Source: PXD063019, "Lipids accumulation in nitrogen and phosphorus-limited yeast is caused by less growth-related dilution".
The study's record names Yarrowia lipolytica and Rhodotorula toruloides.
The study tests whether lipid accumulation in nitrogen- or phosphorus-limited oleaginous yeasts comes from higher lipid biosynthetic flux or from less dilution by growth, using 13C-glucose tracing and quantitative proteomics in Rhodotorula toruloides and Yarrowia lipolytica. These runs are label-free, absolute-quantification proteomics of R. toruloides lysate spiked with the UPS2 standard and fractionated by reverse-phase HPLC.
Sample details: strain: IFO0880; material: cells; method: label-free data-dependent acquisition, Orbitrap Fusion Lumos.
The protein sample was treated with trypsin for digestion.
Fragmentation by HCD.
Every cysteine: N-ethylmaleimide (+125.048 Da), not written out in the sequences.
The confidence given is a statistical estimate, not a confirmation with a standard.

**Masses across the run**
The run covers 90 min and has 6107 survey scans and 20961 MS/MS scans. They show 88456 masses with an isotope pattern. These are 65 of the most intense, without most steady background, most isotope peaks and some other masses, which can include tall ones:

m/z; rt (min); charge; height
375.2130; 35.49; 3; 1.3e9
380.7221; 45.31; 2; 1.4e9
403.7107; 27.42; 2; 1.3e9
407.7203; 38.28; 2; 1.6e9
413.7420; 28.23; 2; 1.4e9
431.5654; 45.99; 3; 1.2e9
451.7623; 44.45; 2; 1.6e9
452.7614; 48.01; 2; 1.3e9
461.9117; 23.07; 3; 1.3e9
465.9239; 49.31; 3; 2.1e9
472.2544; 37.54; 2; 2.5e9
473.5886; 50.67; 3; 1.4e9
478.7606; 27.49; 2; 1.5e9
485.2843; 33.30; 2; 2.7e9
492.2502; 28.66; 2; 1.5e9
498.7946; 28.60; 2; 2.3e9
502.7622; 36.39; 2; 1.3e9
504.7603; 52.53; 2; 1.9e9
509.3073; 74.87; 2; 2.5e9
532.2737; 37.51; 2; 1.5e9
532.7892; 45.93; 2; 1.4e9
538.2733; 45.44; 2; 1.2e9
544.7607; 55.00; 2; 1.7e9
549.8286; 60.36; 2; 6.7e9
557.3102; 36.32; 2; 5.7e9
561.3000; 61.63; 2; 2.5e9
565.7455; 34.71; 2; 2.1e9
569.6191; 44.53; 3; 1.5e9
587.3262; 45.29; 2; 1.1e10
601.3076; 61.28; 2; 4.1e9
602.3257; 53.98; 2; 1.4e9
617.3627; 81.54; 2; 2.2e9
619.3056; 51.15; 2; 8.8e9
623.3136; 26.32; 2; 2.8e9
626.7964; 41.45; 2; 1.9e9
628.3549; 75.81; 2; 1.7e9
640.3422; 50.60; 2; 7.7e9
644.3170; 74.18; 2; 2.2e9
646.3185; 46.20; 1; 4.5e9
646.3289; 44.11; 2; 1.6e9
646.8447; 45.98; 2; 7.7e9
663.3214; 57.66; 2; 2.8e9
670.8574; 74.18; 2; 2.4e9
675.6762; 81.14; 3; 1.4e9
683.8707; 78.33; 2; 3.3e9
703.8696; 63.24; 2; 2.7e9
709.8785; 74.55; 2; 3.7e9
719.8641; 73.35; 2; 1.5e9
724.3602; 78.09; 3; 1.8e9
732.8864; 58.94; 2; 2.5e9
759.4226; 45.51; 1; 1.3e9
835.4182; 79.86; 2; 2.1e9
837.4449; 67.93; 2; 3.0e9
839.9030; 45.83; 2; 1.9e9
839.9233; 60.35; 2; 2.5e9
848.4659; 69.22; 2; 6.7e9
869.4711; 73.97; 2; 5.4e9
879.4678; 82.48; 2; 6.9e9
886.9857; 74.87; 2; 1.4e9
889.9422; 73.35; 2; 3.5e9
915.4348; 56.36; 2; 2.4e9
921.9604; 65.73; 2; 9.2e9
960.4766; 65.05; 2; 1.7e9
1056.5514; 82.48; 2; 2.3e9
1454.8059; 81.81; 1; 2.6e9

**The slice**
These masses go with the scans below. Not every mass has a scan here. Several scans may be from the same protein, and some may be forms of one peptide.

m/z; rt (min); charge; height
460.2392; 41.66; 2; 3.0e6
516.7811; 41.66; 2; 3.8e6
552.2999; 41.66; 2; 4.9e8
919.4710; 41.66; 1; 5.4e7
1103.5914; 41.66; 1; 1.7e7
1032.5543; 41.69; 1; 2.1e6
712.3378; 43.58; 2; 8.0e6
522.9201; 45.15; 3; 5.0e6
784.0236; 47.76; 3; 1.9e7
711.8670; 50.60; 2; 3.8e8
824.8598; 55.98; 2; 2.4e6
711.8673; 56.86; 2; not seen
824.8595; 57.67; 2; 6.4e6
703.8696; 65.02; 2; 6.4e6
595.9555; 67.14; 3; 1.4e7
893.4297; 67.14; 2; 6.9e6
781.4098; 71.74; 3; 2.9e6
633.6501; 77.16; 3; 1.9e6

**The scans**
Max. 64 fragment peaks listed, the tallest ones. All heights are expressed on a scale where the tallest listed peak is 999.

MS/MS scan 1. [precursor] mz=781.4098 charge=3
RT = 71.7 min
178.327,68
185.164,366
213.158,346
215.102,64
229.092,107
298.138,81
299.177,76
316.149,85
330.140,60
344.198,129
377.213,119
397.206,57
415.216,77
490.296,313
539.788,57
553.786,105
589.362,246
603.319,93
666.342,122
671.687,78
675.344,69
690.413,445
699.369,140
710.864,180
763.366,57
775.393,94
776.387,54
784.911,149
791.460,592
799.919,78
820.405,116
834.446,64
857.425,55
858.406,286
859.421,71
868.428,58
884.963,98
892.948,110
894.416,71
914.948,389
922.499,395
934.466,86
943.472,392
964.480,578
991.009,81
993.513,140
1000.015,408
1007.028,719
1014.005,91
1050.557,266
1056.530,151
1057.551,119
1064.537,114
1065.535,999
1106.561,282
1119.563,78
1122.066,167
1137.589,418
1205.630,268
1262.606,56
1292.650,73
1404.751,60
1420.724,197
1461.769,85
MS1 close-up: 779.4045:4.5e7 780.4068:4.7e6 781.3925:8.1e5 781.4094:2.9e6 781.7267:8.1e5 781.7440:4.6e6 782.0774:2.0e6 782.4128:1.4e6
Labelled peaks:
y3+	377.21
y4+	490.30
y5+	589.36
y6+	690.41
y7+	791.46
y8+	922.50
y10+	1050.56
y11+	1137.59
y14+	1404.75
y15+	1461.77
y16++	799.92
y17++	857.43
y18++	892.95
y19++	943.47
y20++	1000.02
y21++	1065.54
y22++	1122.07
b2+	213.16
b3+	344.20
b11+	1106.56
b11++	553.79
b12+	1205.63
b12++	603.32
b14++	675.34
b15+	1420.72
b15++	710.86
b16++	776.39
y19-H2O++	934.47
y20-H2O++	991.01
y21-H2O++	1056.53
b14-H2O++	666.34
b18-H2O++	868.43
a2+	185.16
Candidate: VLMLTADHGPAVSGAMTTVITTR (0.99)
From: ATP-citrate synthase (FGENESH: predicted gene_11.31, A0A0K3CJ29)

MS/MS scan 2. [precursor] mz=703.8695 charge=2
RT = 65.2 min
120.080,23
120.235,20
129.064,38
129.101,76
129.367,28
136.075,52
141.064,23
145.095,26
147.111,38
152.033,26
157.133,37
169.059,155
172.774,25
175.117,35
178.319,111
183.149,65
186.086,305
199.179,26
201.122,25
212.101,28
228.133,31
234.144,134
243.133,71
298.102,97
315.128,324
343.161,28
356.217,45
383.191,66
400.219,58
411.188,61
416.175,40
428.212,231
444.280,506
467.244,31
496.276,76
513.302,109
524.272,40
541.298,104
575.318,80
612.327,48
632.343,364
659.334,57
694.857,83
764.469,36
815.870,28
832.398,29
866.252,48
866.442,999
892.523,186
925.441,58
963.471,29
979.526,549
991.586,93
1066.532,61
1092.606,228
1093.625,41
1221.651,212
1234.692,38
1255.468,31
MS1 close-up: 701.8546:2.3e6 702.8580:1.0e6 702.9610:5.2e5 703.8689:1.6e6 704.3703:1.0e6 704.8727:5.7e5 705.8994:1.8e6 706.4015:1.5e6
Labelled peaks:
y1+	147.11
y2+	234.14
y4+	444.28
y5+	575.32
y6+	632.34
y8+	866.44
y9+	979.53
y10+	1092.61
y11+	1221.65
b2+	186.09
b3+	315.13
b4+	428.21
b5+	541.30
y1-H2O+	129.10
b2-NH3+	169.06
b3-NH3+	298.10
b4-NH3+	411.19
b5-NH3+	524.27
a4+	400.22
a5+	513.30
parent-H2O++	694.86
int(AG)	129.06
int(IS)	201.12
int(EL)	243.13
int(ELL)	356.22
Y immonium	136.08
Candidate: GQELLYAGMPISK (0.99)
From: ATP-citrate synthase (FGENESH: predicted gene_11.31, A0A0K3CJ29)

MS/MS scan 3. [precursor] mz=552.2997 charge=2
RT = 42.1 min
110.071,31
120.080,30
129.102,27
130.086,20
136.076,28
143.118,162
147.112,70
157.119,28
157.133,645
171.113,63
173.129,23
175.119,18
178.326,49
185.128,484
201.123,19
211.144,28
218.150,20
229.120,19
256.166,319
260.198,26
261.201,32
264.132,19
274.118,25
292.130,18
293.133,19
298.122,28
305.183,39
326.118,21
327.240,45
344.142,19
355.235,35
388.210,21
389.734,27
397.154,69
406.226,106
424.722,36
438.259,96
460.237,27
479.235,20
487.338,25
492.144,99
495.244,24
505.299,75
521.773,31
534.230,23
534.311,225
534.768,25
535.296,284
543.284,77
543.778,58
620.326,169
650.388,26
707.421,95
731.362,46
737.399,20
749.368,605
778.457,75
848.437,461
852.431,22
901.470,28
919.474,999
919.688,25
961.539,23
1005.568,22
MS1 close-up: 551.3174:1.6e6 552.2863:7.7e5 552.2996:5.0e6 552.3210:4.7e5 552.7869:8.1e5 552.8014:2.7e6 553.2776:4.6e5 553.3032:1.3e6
Labelled peaks:
y1+	147.11
y2+	218.15
y3+	305.18
y4+	406.23
y5+	505.30
y6+	620.33
y7+	749.37
y8+	848.44
y8++	424.72
y9+	919.47
y9++	460.24
b2+	185.13
b3+	256.17
b4+	355.24
y1-H2O+	129.10
y1-NH3+	130.09
y2-NH3+	201.12
y7-H2O+	731.36
y9-H2O+	901.47
a2+	157.13
a4+	327.24
int(AV-CO)	143.12
int(AV)	171.11
int(VE)	229.12
Candidate: ALAVEDVTSAK (0.99)
From: ATP-citrate synthase (FGENESH: predicted gene_11.31, A0A0K3CJ29)

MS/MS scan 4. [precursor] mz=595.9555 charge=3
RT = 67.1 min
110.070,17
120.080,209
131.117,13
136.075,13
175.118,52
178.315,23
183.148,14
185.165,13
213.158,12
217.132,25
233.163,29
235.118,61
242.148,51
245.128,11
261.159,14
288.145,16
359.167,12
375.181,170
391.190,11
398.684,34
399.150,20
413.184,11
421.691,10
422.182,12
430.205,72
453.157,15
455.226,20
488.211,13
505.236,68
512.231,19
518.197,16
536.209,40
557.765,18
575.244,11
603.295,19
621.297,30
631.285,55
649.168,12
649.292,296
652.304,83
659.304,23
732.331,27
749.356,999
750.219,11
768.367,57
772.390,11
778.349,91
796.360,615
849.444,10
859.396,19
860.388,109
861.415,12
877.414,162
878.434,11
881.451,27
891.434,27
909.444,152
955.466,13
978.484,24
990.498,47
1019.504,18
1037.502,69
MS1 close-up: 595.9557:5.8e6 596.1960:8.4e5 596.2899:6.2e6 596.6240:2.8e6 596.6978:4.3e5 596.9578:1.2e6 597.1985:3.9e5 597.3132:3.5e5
Labelled peaks:
y1+	175.12
y3+	391.19
y4+	505.24
y5+	652.30
y6+	749.36
y6++	375.18
y7+	877.41
y8+	990.50
b2+	235.12
b5+	536.21
b6+	649.29
b7+	796.36
b7++	398.68
b8+	909.44
b8++	455.23
b9+	1037.50
y4-NH3+	488.21
y6-NH3+	732.33
y7-H2O+	859.40
y7-NH3+	860.39
y7-H2O++	430.21
b3-H2O+	288.15
b5-H2O+	518.20
b6-H2O+	631.29
b7-H2O+	778.35
b8-H2O+	891.43
a6+	621.30
a7+	768.37
a8+	881.45
int(PF-CO)	217.13
int(IF-CO)	233.16
int(IQ)	242.15
int(PF)	245.13
int(IF)	261.16
int(PADD)	399.15
int(PADDI)	512.23
int(PFNTD)	575.24
int(PADDIF)	659.30
H immonium	110.07
F immonium	120.08
Candidate: HPADDIFIQPFNTDR (0.99)
From: ATP-citrate synthase (FGENESH: predicted gene_11.31, A0A0K3CJ29)

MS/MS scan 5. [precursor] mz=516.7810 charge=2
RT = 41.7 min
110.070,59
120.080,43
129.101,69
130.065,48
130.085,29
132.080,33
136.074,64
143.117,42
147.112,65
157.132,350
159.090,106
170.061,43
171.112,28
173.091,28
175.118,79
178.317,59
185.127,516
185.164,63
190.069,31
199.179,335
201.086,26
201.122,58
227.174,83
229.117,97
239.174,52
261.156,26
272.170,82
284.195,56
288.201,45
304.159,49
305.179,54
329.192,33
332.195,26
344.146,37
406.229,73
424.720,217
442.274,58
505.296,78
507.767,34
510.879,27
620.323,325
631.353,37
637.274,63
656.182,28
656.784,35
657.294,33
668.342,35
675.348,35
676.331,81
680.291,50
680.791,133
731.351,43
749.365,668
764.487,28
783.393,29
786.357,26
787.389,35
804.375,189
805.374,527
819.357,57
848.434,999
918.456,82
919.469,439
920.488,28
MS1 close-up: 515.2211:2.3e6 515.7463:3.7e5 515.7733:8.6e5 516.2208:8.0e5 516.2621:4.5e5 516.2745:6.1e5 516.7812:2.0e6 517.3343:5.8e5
Compared with scan 3, this peptide measures about 71.04 Da lighter. The two peak together, so the shorter may have broken off the longer in the ion source. The peaks in common include that scan's y3+, y4+, y5+, y6+, y7+, y8+, y8++ and y9+. Shifted by that mass: that scan's b3+ to 185.13 (b2+ here), b4+ to 284.20 (b3+ here).
Labelled peaks:
y1+	147.11
y3+	305.18
y4+	406.23
y5+	505.30
y6+	620.32
y7+	749.37
y8+	848.43
y8++	424.72
y9+	919.47
b2+	185.13
b3+	284.20
y1-H2O+	129.10
y1-NH3+	130.09
y2-NH3+	201.12
y7-H2O+	731.35
a2+	157.13
int(AV-CO)	143.12
int(AV)	171.11
int(VE)	229.12
int(VED)	344.15
Candidate: LAVEDVTSAK (0.99)
From: ATP-citrate synthase (FGENESH: predicted gene_11.31, A0A0K3CJ29)

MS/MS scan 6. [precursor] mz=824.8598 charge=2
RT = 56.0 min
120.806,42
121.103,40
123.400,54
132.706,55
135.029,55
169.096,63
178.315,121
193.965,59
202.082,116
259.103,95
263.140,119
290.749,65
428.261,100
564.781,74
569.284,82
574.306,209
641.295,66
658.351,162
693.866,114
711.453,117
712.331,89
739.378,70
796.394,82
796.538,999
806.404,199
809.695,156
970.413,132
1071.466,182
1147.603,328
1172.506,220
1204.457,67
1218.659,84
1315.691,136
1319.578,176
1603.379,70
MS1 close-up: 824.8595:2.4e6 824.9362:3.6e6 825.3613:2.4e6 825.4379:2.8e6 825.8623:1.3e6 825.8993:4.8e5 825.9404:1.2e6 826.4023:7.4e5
Labelled peaks:
y5+	641.30
y6+	712.33
y8+	970.41
y9+	1071.47
y10+	1172.51
y11+	1319.58
b2+	202.08
b3+	259.10
Candidate: NSGAFTTEEAAEYMK (0.99)
From: ATP-citrate synthase (FGENESH: predicted gene_11.31, A0A0K3CJ29)

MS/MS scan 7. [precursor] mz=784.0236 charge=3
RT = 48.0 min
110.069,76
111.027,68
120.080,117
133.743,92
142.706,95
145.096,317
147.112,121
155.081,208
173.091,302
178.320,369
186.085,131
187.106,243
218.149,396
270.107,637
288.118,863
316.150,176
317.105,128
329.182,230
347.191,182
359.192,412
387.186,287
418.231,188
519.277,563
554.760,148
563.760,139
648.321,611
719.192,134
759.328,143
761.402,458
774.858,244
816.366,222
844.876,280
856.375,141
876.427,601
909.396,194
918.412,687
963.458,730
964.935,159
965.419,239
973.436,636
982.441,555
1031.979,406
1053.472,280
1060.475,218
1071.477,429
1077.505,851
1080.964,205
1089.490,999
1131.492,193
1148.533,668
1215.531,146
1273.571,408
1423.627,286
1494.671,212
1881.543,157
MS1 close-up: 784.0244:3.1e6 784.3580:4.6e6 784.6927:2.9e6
Labelled peaks:
y1+	147.11
y2+	218.15
y3+	347.19
y4+	418.23
y5+	519.28
y6+	648.32
y7+	761.40
y8+	876.43
y9+	963.46
y10+	1077.51
y11+	1148.53
y14+	1423.63
y15+	1494.67
y16++	816.37
y17++	844.88
y18++	918.41
y19++	982.44
y20++	1031.98
y21++	1089.49
b2+	173.09
b3+	288.12
b4+	387.19
b11+	1071.48
b13+	1273.57
y3-H2O+	329.18
y6-NH3++	316.15
y10-NH3+	1060.48
y18-H2O++	909.40
y19-H2O++	973.44
y21-NH3++	1080.96
y22-NH3++	1131.49
b2-H2O+	155.08
b3-H2O+	270.11
b11-H2O+	1053.47
a2+	145.10
a4+	359.19
int(AN)	186.09
int(NSD)	317.11
H immonium	110.07
F immonium	120.08
Candidate: ATDVQFGHAGSMANSDLETAEAK (0.99)
From: ATP-citrate synthase (FGENESH: predicted gene_11.31, A0A0K3CJ29)

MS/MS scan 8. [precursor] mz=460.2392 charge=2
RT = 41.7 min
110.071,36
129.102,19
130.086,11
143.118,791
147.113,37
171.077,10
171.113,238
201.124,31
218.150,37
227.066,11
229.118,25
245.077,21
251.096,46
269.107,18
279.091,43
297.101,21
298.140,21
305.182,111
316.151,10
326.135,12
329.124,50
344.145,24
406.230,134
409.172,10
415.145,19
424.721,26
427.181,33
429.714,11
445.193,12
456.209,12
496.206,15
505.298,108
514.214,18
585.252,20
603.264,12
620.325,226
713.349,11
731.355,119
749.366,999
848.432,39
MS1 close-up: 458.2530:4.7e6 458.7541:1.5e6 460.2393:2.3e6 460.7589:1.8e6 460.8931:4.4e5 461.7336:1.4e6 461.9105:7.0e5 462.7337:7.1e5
Compared with scan 5, the neutral mass is about 113.08 Da lighter. The two peak together, so the shorter may have broken off the longer in the ion source. Recurring here: that scan's y1+, y3+, y4+, y5+, y6+, y7+, y8+ and y8++. Shifted by that mass: that scan's b3+ to 171.11 (b2+ here).
Labelled peaks:
y1+	147.11
y2+	218.15
y3+	305.18
y4+	406.23
y5+	505.30
y6+	620.33
y7+	749.37
y8+	848.43
y8++	424.72
b2+	171.11
y1-H2O+	129.10
y1-NH3+	130.09
y2-NH3+	201.12
y7-H2O+	731.36
a2+	143.12
int(ED-H2O)	227.07
int(VE)	229.12
int(ED)	245.08
int(DVT-H2O)	298.14
int(DVT)	316.15
int(VED-H2O)	326.14
int(VED)	344.15
int(EDVT)	445.19
Candidate: AVEDVTSAK (0.99)
From: ATP-citrate synthase (FGENESH: predicted gene_11.31, A0A0K3CJ29)

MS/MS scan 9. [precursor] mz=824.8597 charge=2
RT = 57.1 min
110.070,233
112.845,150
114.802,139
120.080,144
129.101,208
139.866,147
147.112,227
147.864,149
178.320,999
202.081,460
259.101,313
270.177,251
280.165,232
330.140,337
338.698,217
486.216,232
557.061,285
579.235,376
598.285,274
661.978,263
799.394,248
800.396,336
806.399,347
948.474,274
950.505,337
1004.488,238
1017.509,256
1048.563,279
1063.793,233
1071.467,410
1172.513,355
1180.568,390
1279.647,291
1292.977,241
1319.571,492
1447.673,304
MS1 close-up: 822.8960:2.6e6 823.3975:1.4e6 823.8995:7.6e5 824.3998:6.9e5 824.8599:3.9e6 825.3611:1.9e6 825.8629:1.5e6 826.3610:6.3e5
The same precursor as scan 6. Recurring here: scan 6's b2+, b3+, y9+, y10+ and y11+.
Labelled peaks:
y1+	147.11
y9+	1071.47
y10+	1172.51
y11+	1319.57
b2+	202.08
b3+	259.10
b4+	330.14
y1-H2O+	129.10
F immonium	120.08
Candidate: NSGAFTTEEAAEYMK (0.90)
From: ATP-citrate synthase (FGENESH: predicted gene_11.31, A0A0K3CJ29)

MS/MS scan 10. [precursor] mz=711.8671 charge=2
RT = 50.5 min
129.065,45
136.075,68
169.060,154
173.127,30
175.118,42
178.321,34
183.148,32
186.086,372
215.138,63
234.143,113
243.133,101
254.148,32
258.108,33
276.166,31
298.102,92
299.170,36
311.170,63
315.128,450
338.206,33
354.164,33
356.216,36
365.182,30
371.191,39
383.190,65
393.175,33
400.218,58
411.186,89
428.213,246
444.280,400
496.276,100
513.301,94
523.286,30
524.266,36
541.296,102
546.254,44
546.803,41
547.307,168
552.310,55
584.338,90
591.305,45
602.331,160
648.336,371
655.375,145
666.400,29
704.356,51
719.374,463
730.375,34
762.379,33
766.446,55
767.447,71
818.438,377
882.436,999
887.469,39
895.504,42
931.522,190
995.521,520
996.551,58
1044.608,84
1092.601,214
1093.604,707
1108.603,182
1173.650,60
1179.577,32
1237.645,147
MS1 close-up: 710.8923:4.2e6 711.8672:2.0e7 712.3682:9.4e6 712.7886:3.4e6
Compared with scan 2, the neutral mass is about 16.00 Da heavier. The peaks in common include that scan's b2+, b3+, b4+, b5+, y2+ and y4+. Shifted by that mass: scan 2's y6+ to 648.34, y8+ to 882.44, y9+ to 995.52, y10+ to 1108.60, y11+ to 1237.65.
Labelled peaks:
y2+	234.14
y4+	444.28
y6+	648.34
y7+	719.37
y8+	882.44
y9+	995.52
y10+	1108.60
y11+	1237.65
b2+	186.09
b3+	315.13
b4+	428.21
b5+	541.30
b6+	704.36
y6-CH4SO+	584.34
y7-CH4SO+	655.38
y8-CH4SO+	818.44
y9-CH4SO+	931.52
y10-CH4SO+	1044.61
y11-CH4SO+	1173.65
b2-NH3+	169.06
b3-NH3+	298.10
b4-NH3+	411.19
b5-H2O+	523.29
b5-NH3+	524.27
a4+	400.22
a5+	513.30
int(AG)	129.07
int(EL-CO)	215.14
int(EL)	243.13
int(QE)	258.11
int(ELL-H2O)	338.21
int(ELL)	356.22
int(QEL)	371.19
Y immonium	136.08
Candidate: GQELLYAGM[+15.9949]PISK (0.99)
From: ATP-citrate synthase (FGENESH: predicted gene_11.31, A0A0K3CJ29)

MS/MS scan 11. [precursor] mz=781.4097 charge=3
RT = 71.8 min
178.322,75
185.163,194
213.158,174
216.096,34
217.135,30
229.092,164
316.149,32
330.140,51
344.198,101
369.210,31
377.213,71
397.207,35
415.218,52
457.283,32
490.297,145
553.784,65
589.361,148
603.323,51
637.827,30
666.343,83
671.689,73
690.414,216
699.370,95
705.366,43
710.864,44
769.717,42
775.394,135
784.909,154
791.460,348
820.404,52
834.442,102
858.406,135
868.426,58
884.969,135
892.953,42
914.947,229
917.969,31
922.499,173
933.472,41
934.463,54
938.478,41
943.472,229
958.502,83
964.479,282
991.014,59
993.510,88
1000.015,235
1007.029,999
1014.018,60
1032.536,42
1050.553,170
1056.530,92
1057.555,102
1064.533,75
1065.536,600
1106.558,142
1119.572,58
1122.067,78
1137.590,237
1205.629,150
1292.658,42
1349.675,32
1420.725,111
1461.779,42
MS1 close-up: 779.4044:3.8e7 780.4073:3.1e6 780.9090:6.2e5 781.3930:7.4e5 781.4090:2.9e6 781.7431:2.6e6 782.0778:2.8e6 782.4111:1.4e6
The same precursor as scan 1 and at about the same time. The peaks in common include that scan's y10+, y11+, y15+, y18++, y19++, y20++, y21++ and y22++.
Labelled peaks:
y3+	377.21
y4+	490.30
y5+	589.36
y6+	690.41
y7+	791.46
y8+	922.50
y10+	1050.55
y11+	1137.59
y15+	1461.78
y18++	892.95
y19++	943.47
y20++	1000.02
y21++	1065.54
y22++	1122.07
b2+	213.16
b3+	344.20
b4+	457.28
b9+	938.48
b11+	1106.56
b11++	553.78
b12+	1205.63
b12++	603.32
b13+	1292.66
b14+	1349.68
b15+	1420.73
b15++	710.86
y10-H2O+	1032.54
y11-H2O+	1119.57
y19-H2O++	934.46
y20-H2O++	991.01
y21-H2O++	1056.53
b13-H2O++	637.83
b14-H2O++	666.34
b18-H2O++	868.43
b19-H2O++	917.97
a2+	185.16
parent-H2O+++	775.39
int(SGA)	216.10
Candidate: VLMLTADHGPAVSGAMTTVITTR (0.99)
From: ATP-citrate synthase (FGENESH: predicted gene_11.31, A0A0K3CJ29)

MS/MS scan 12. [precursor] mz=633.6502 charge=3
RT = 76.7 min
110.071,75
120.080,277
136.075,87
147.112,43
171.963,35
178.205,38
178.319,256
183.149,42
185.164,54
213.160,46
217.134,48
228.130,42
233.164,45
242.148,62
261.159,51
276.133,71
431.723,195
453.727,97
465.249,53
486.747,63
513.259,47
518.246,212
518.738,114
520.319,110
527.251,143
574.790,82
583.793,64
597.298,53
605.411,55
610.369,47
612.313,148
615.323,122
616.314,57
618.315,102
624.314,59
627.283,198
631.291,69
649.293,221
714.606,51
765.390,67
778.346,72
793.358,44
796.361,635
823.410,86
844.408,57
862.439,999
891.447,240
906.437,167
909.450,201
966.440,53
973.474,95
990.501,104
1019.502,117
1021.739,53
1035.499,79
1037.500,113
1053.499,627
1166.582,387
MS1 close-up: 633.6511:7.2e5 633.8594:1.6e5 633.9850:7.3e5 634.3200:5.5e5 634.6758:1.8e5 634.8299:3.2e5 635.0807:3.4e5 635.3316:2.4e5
Compared with scan 4, the neutral mass is about 113.08 Da heavier. Recurring here: scan 4's b6+, b7+, b8+ and b9+. Shifted by that mass, divided by the ion's charge: that scan's y4+ to 618.32 (y5+ here), y5+ to 765.39 (y6+ here), y6+ to 862.44 (y7+ here), y6++ to 431.72 (y7++ here), y7+ to 990.50 (y8+ here).
Labelled peaks:
y5+	618.32
y6+	765.39
y7+	862.44
y7++	431.72
y8+	990.50
b6+	649.29
b7+	796.36
b8+	909.45
b9+	1037.50
y8-NH3+	973.47
y8-H2O++	486.75
b6-H2O+	631.29
b7-H2O+	778.35
b8-H2O+	891.45
b9-H2O+	1019.50
int(IF-CO)	233.16
int(IQ)	242.15
int(IF)	261.16
H immonium	110.07
F immonium	120.08
Candidate: HPADDIFIQPFNTDRI (0.90)
From: ATP-citrate synthase (FGENESH: predicted gene_11.31, A0A0K3CJ29)

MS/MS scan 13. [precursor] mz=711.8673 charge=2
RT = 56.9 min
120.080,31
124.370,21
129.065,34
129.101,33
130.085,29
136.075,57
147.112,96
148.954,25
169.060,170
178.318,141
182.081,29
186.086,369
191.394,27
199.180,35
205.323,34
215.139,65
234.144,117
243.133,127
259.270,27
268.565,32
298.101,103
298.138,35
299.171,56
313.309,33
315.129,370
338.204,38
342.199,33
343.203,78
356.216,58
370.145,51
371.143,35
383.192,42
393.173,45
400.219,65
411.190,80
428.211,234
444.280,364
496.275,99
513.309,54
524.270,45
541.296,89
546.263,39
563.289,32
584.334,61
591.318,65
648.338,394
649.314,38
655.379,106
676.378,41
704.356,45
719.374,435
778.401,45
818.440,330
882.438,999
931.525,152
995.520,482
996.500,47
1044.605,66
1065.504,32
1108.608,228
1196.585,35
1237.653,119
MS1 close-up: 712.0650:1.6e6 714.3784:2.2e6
Same precursor as scan 10, but 6 min later. The peaks in common include that scan's y2+, y4+, y6+, y7+, y8+, y9+, y10+ and y11+.
Labelled peaks:
y1+	147.11
y2+	234.14
y4+	444.28
y5+	591.32
y6+	648.34
y7+	719.37
y8+	882.44
y9+	995.52
y10+	1108.61
y11+	1237.65
b2+	186.09
b3+	315.13
b4+	428.21
b5+	541.30
b6+	704.36
y1-H2O+	129.10
y1-NH3+	130.09
y6-CH4SO+	584.33
y7-CH4SO+	655.38
y8-CH4SO+	818.44
y9-CH4SO+	931.53
y10-CH4SO+	1044.61
b2-NH3+	169.06
b3-NH3+	298.10
b4-NH3+	411.19
b5-NH3+	524.27
a4+	400.22
int(AG)	129.07
int(EL-CO)	215.14
int(EL)	243.13
int(ELL-H2O)	338.20
int(ELL)	356.22
Y immonium	136.08
Candidate: GQELLYAGM[+15.9949]PISK (0.99)
From: ATP-citrate synthase (FGENESH: predicted gene_11.31, A0A0K3CJ29)

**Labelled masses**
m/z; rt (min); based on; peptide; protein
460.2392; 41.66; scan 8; AVEDVTSAK; ATP-citrate synthase (A0A0K3CJ29)
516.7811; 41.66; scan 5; LAVEDVTSAK; ATP-citrate synthase (A0A0K3CJ29)
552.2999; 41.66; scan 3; ALAVEDVTSAK; ATP-citrate synthase (A0A0K3CJ29)
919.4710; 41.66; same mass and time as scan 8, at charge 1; AVEDVTSAK; ATP-citrate synthase (A0A0K3CJ29)
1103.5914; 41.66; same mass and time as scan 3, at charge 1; ALAVEDVTSAK; ATP-citrate synthase (A0A0K3CJ29)
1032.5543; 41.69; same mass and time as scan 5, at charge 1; LAVEDVTSAK; ATP-citrate synthase (A0A0K3CJ29)
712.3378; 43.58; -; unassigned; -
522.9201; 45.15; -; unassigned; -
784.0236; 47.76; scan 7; ATDVQFGHAGSMANSDLETAEAK; ATP-citrate synthase (A0A0K3CJ29)
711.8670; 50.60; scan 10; GQELLYAGM[+15.9949]PISK; ATP-citrate synthase (A0A0K3CJ29)
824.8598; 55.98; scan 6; NSGAFTTEEAAEYMK; ATP-citrate synthase (A0A0K3CJ29)
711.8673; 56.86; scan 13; GQELLYAGM[+15.9949]PISK; ATP-citrate synthase (A0A0K3CJ29)
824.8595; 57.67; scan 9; NSGAFTTEEAAEYMK; ATP-citrate synthase (A0A0K3CJ29)
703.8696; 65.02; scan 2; GQELLYAGMPISK; ATP-citrate synthase (A0A0K3CJ29)
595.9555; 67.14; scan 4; HPADDIFIQPFNTDR; ATP-citrate synthase (A0A0K3CJ29)
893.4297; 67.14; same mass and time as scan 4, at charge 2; HPADDIFIQPFNTDR; ATP-citrate synthase (A0A0K3CJ29)
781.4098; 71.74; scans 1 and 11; VLMLTADHGPAVSGAMTTVITTR; ATP-citrate synthase (A0A0K3CJ29)
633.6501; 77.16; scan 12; HPADDIFIQPFNTDRI; ATP-citrate synthase (A0A0K3CJ29)

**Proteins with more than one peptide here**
- Scans 1, 2, 3, 4, 5, 6, 7, 8, 9, 10, 11, 12 and 13: 9 peptides of ATP-citrate synthase (FGENESH: predicted gene_11.31, A0A0K3CJ29). These scans cover residues 803-825, 899-911, 943-965, 1057-1067, 1089-1103 and 1136-1151 of its 1157 residues.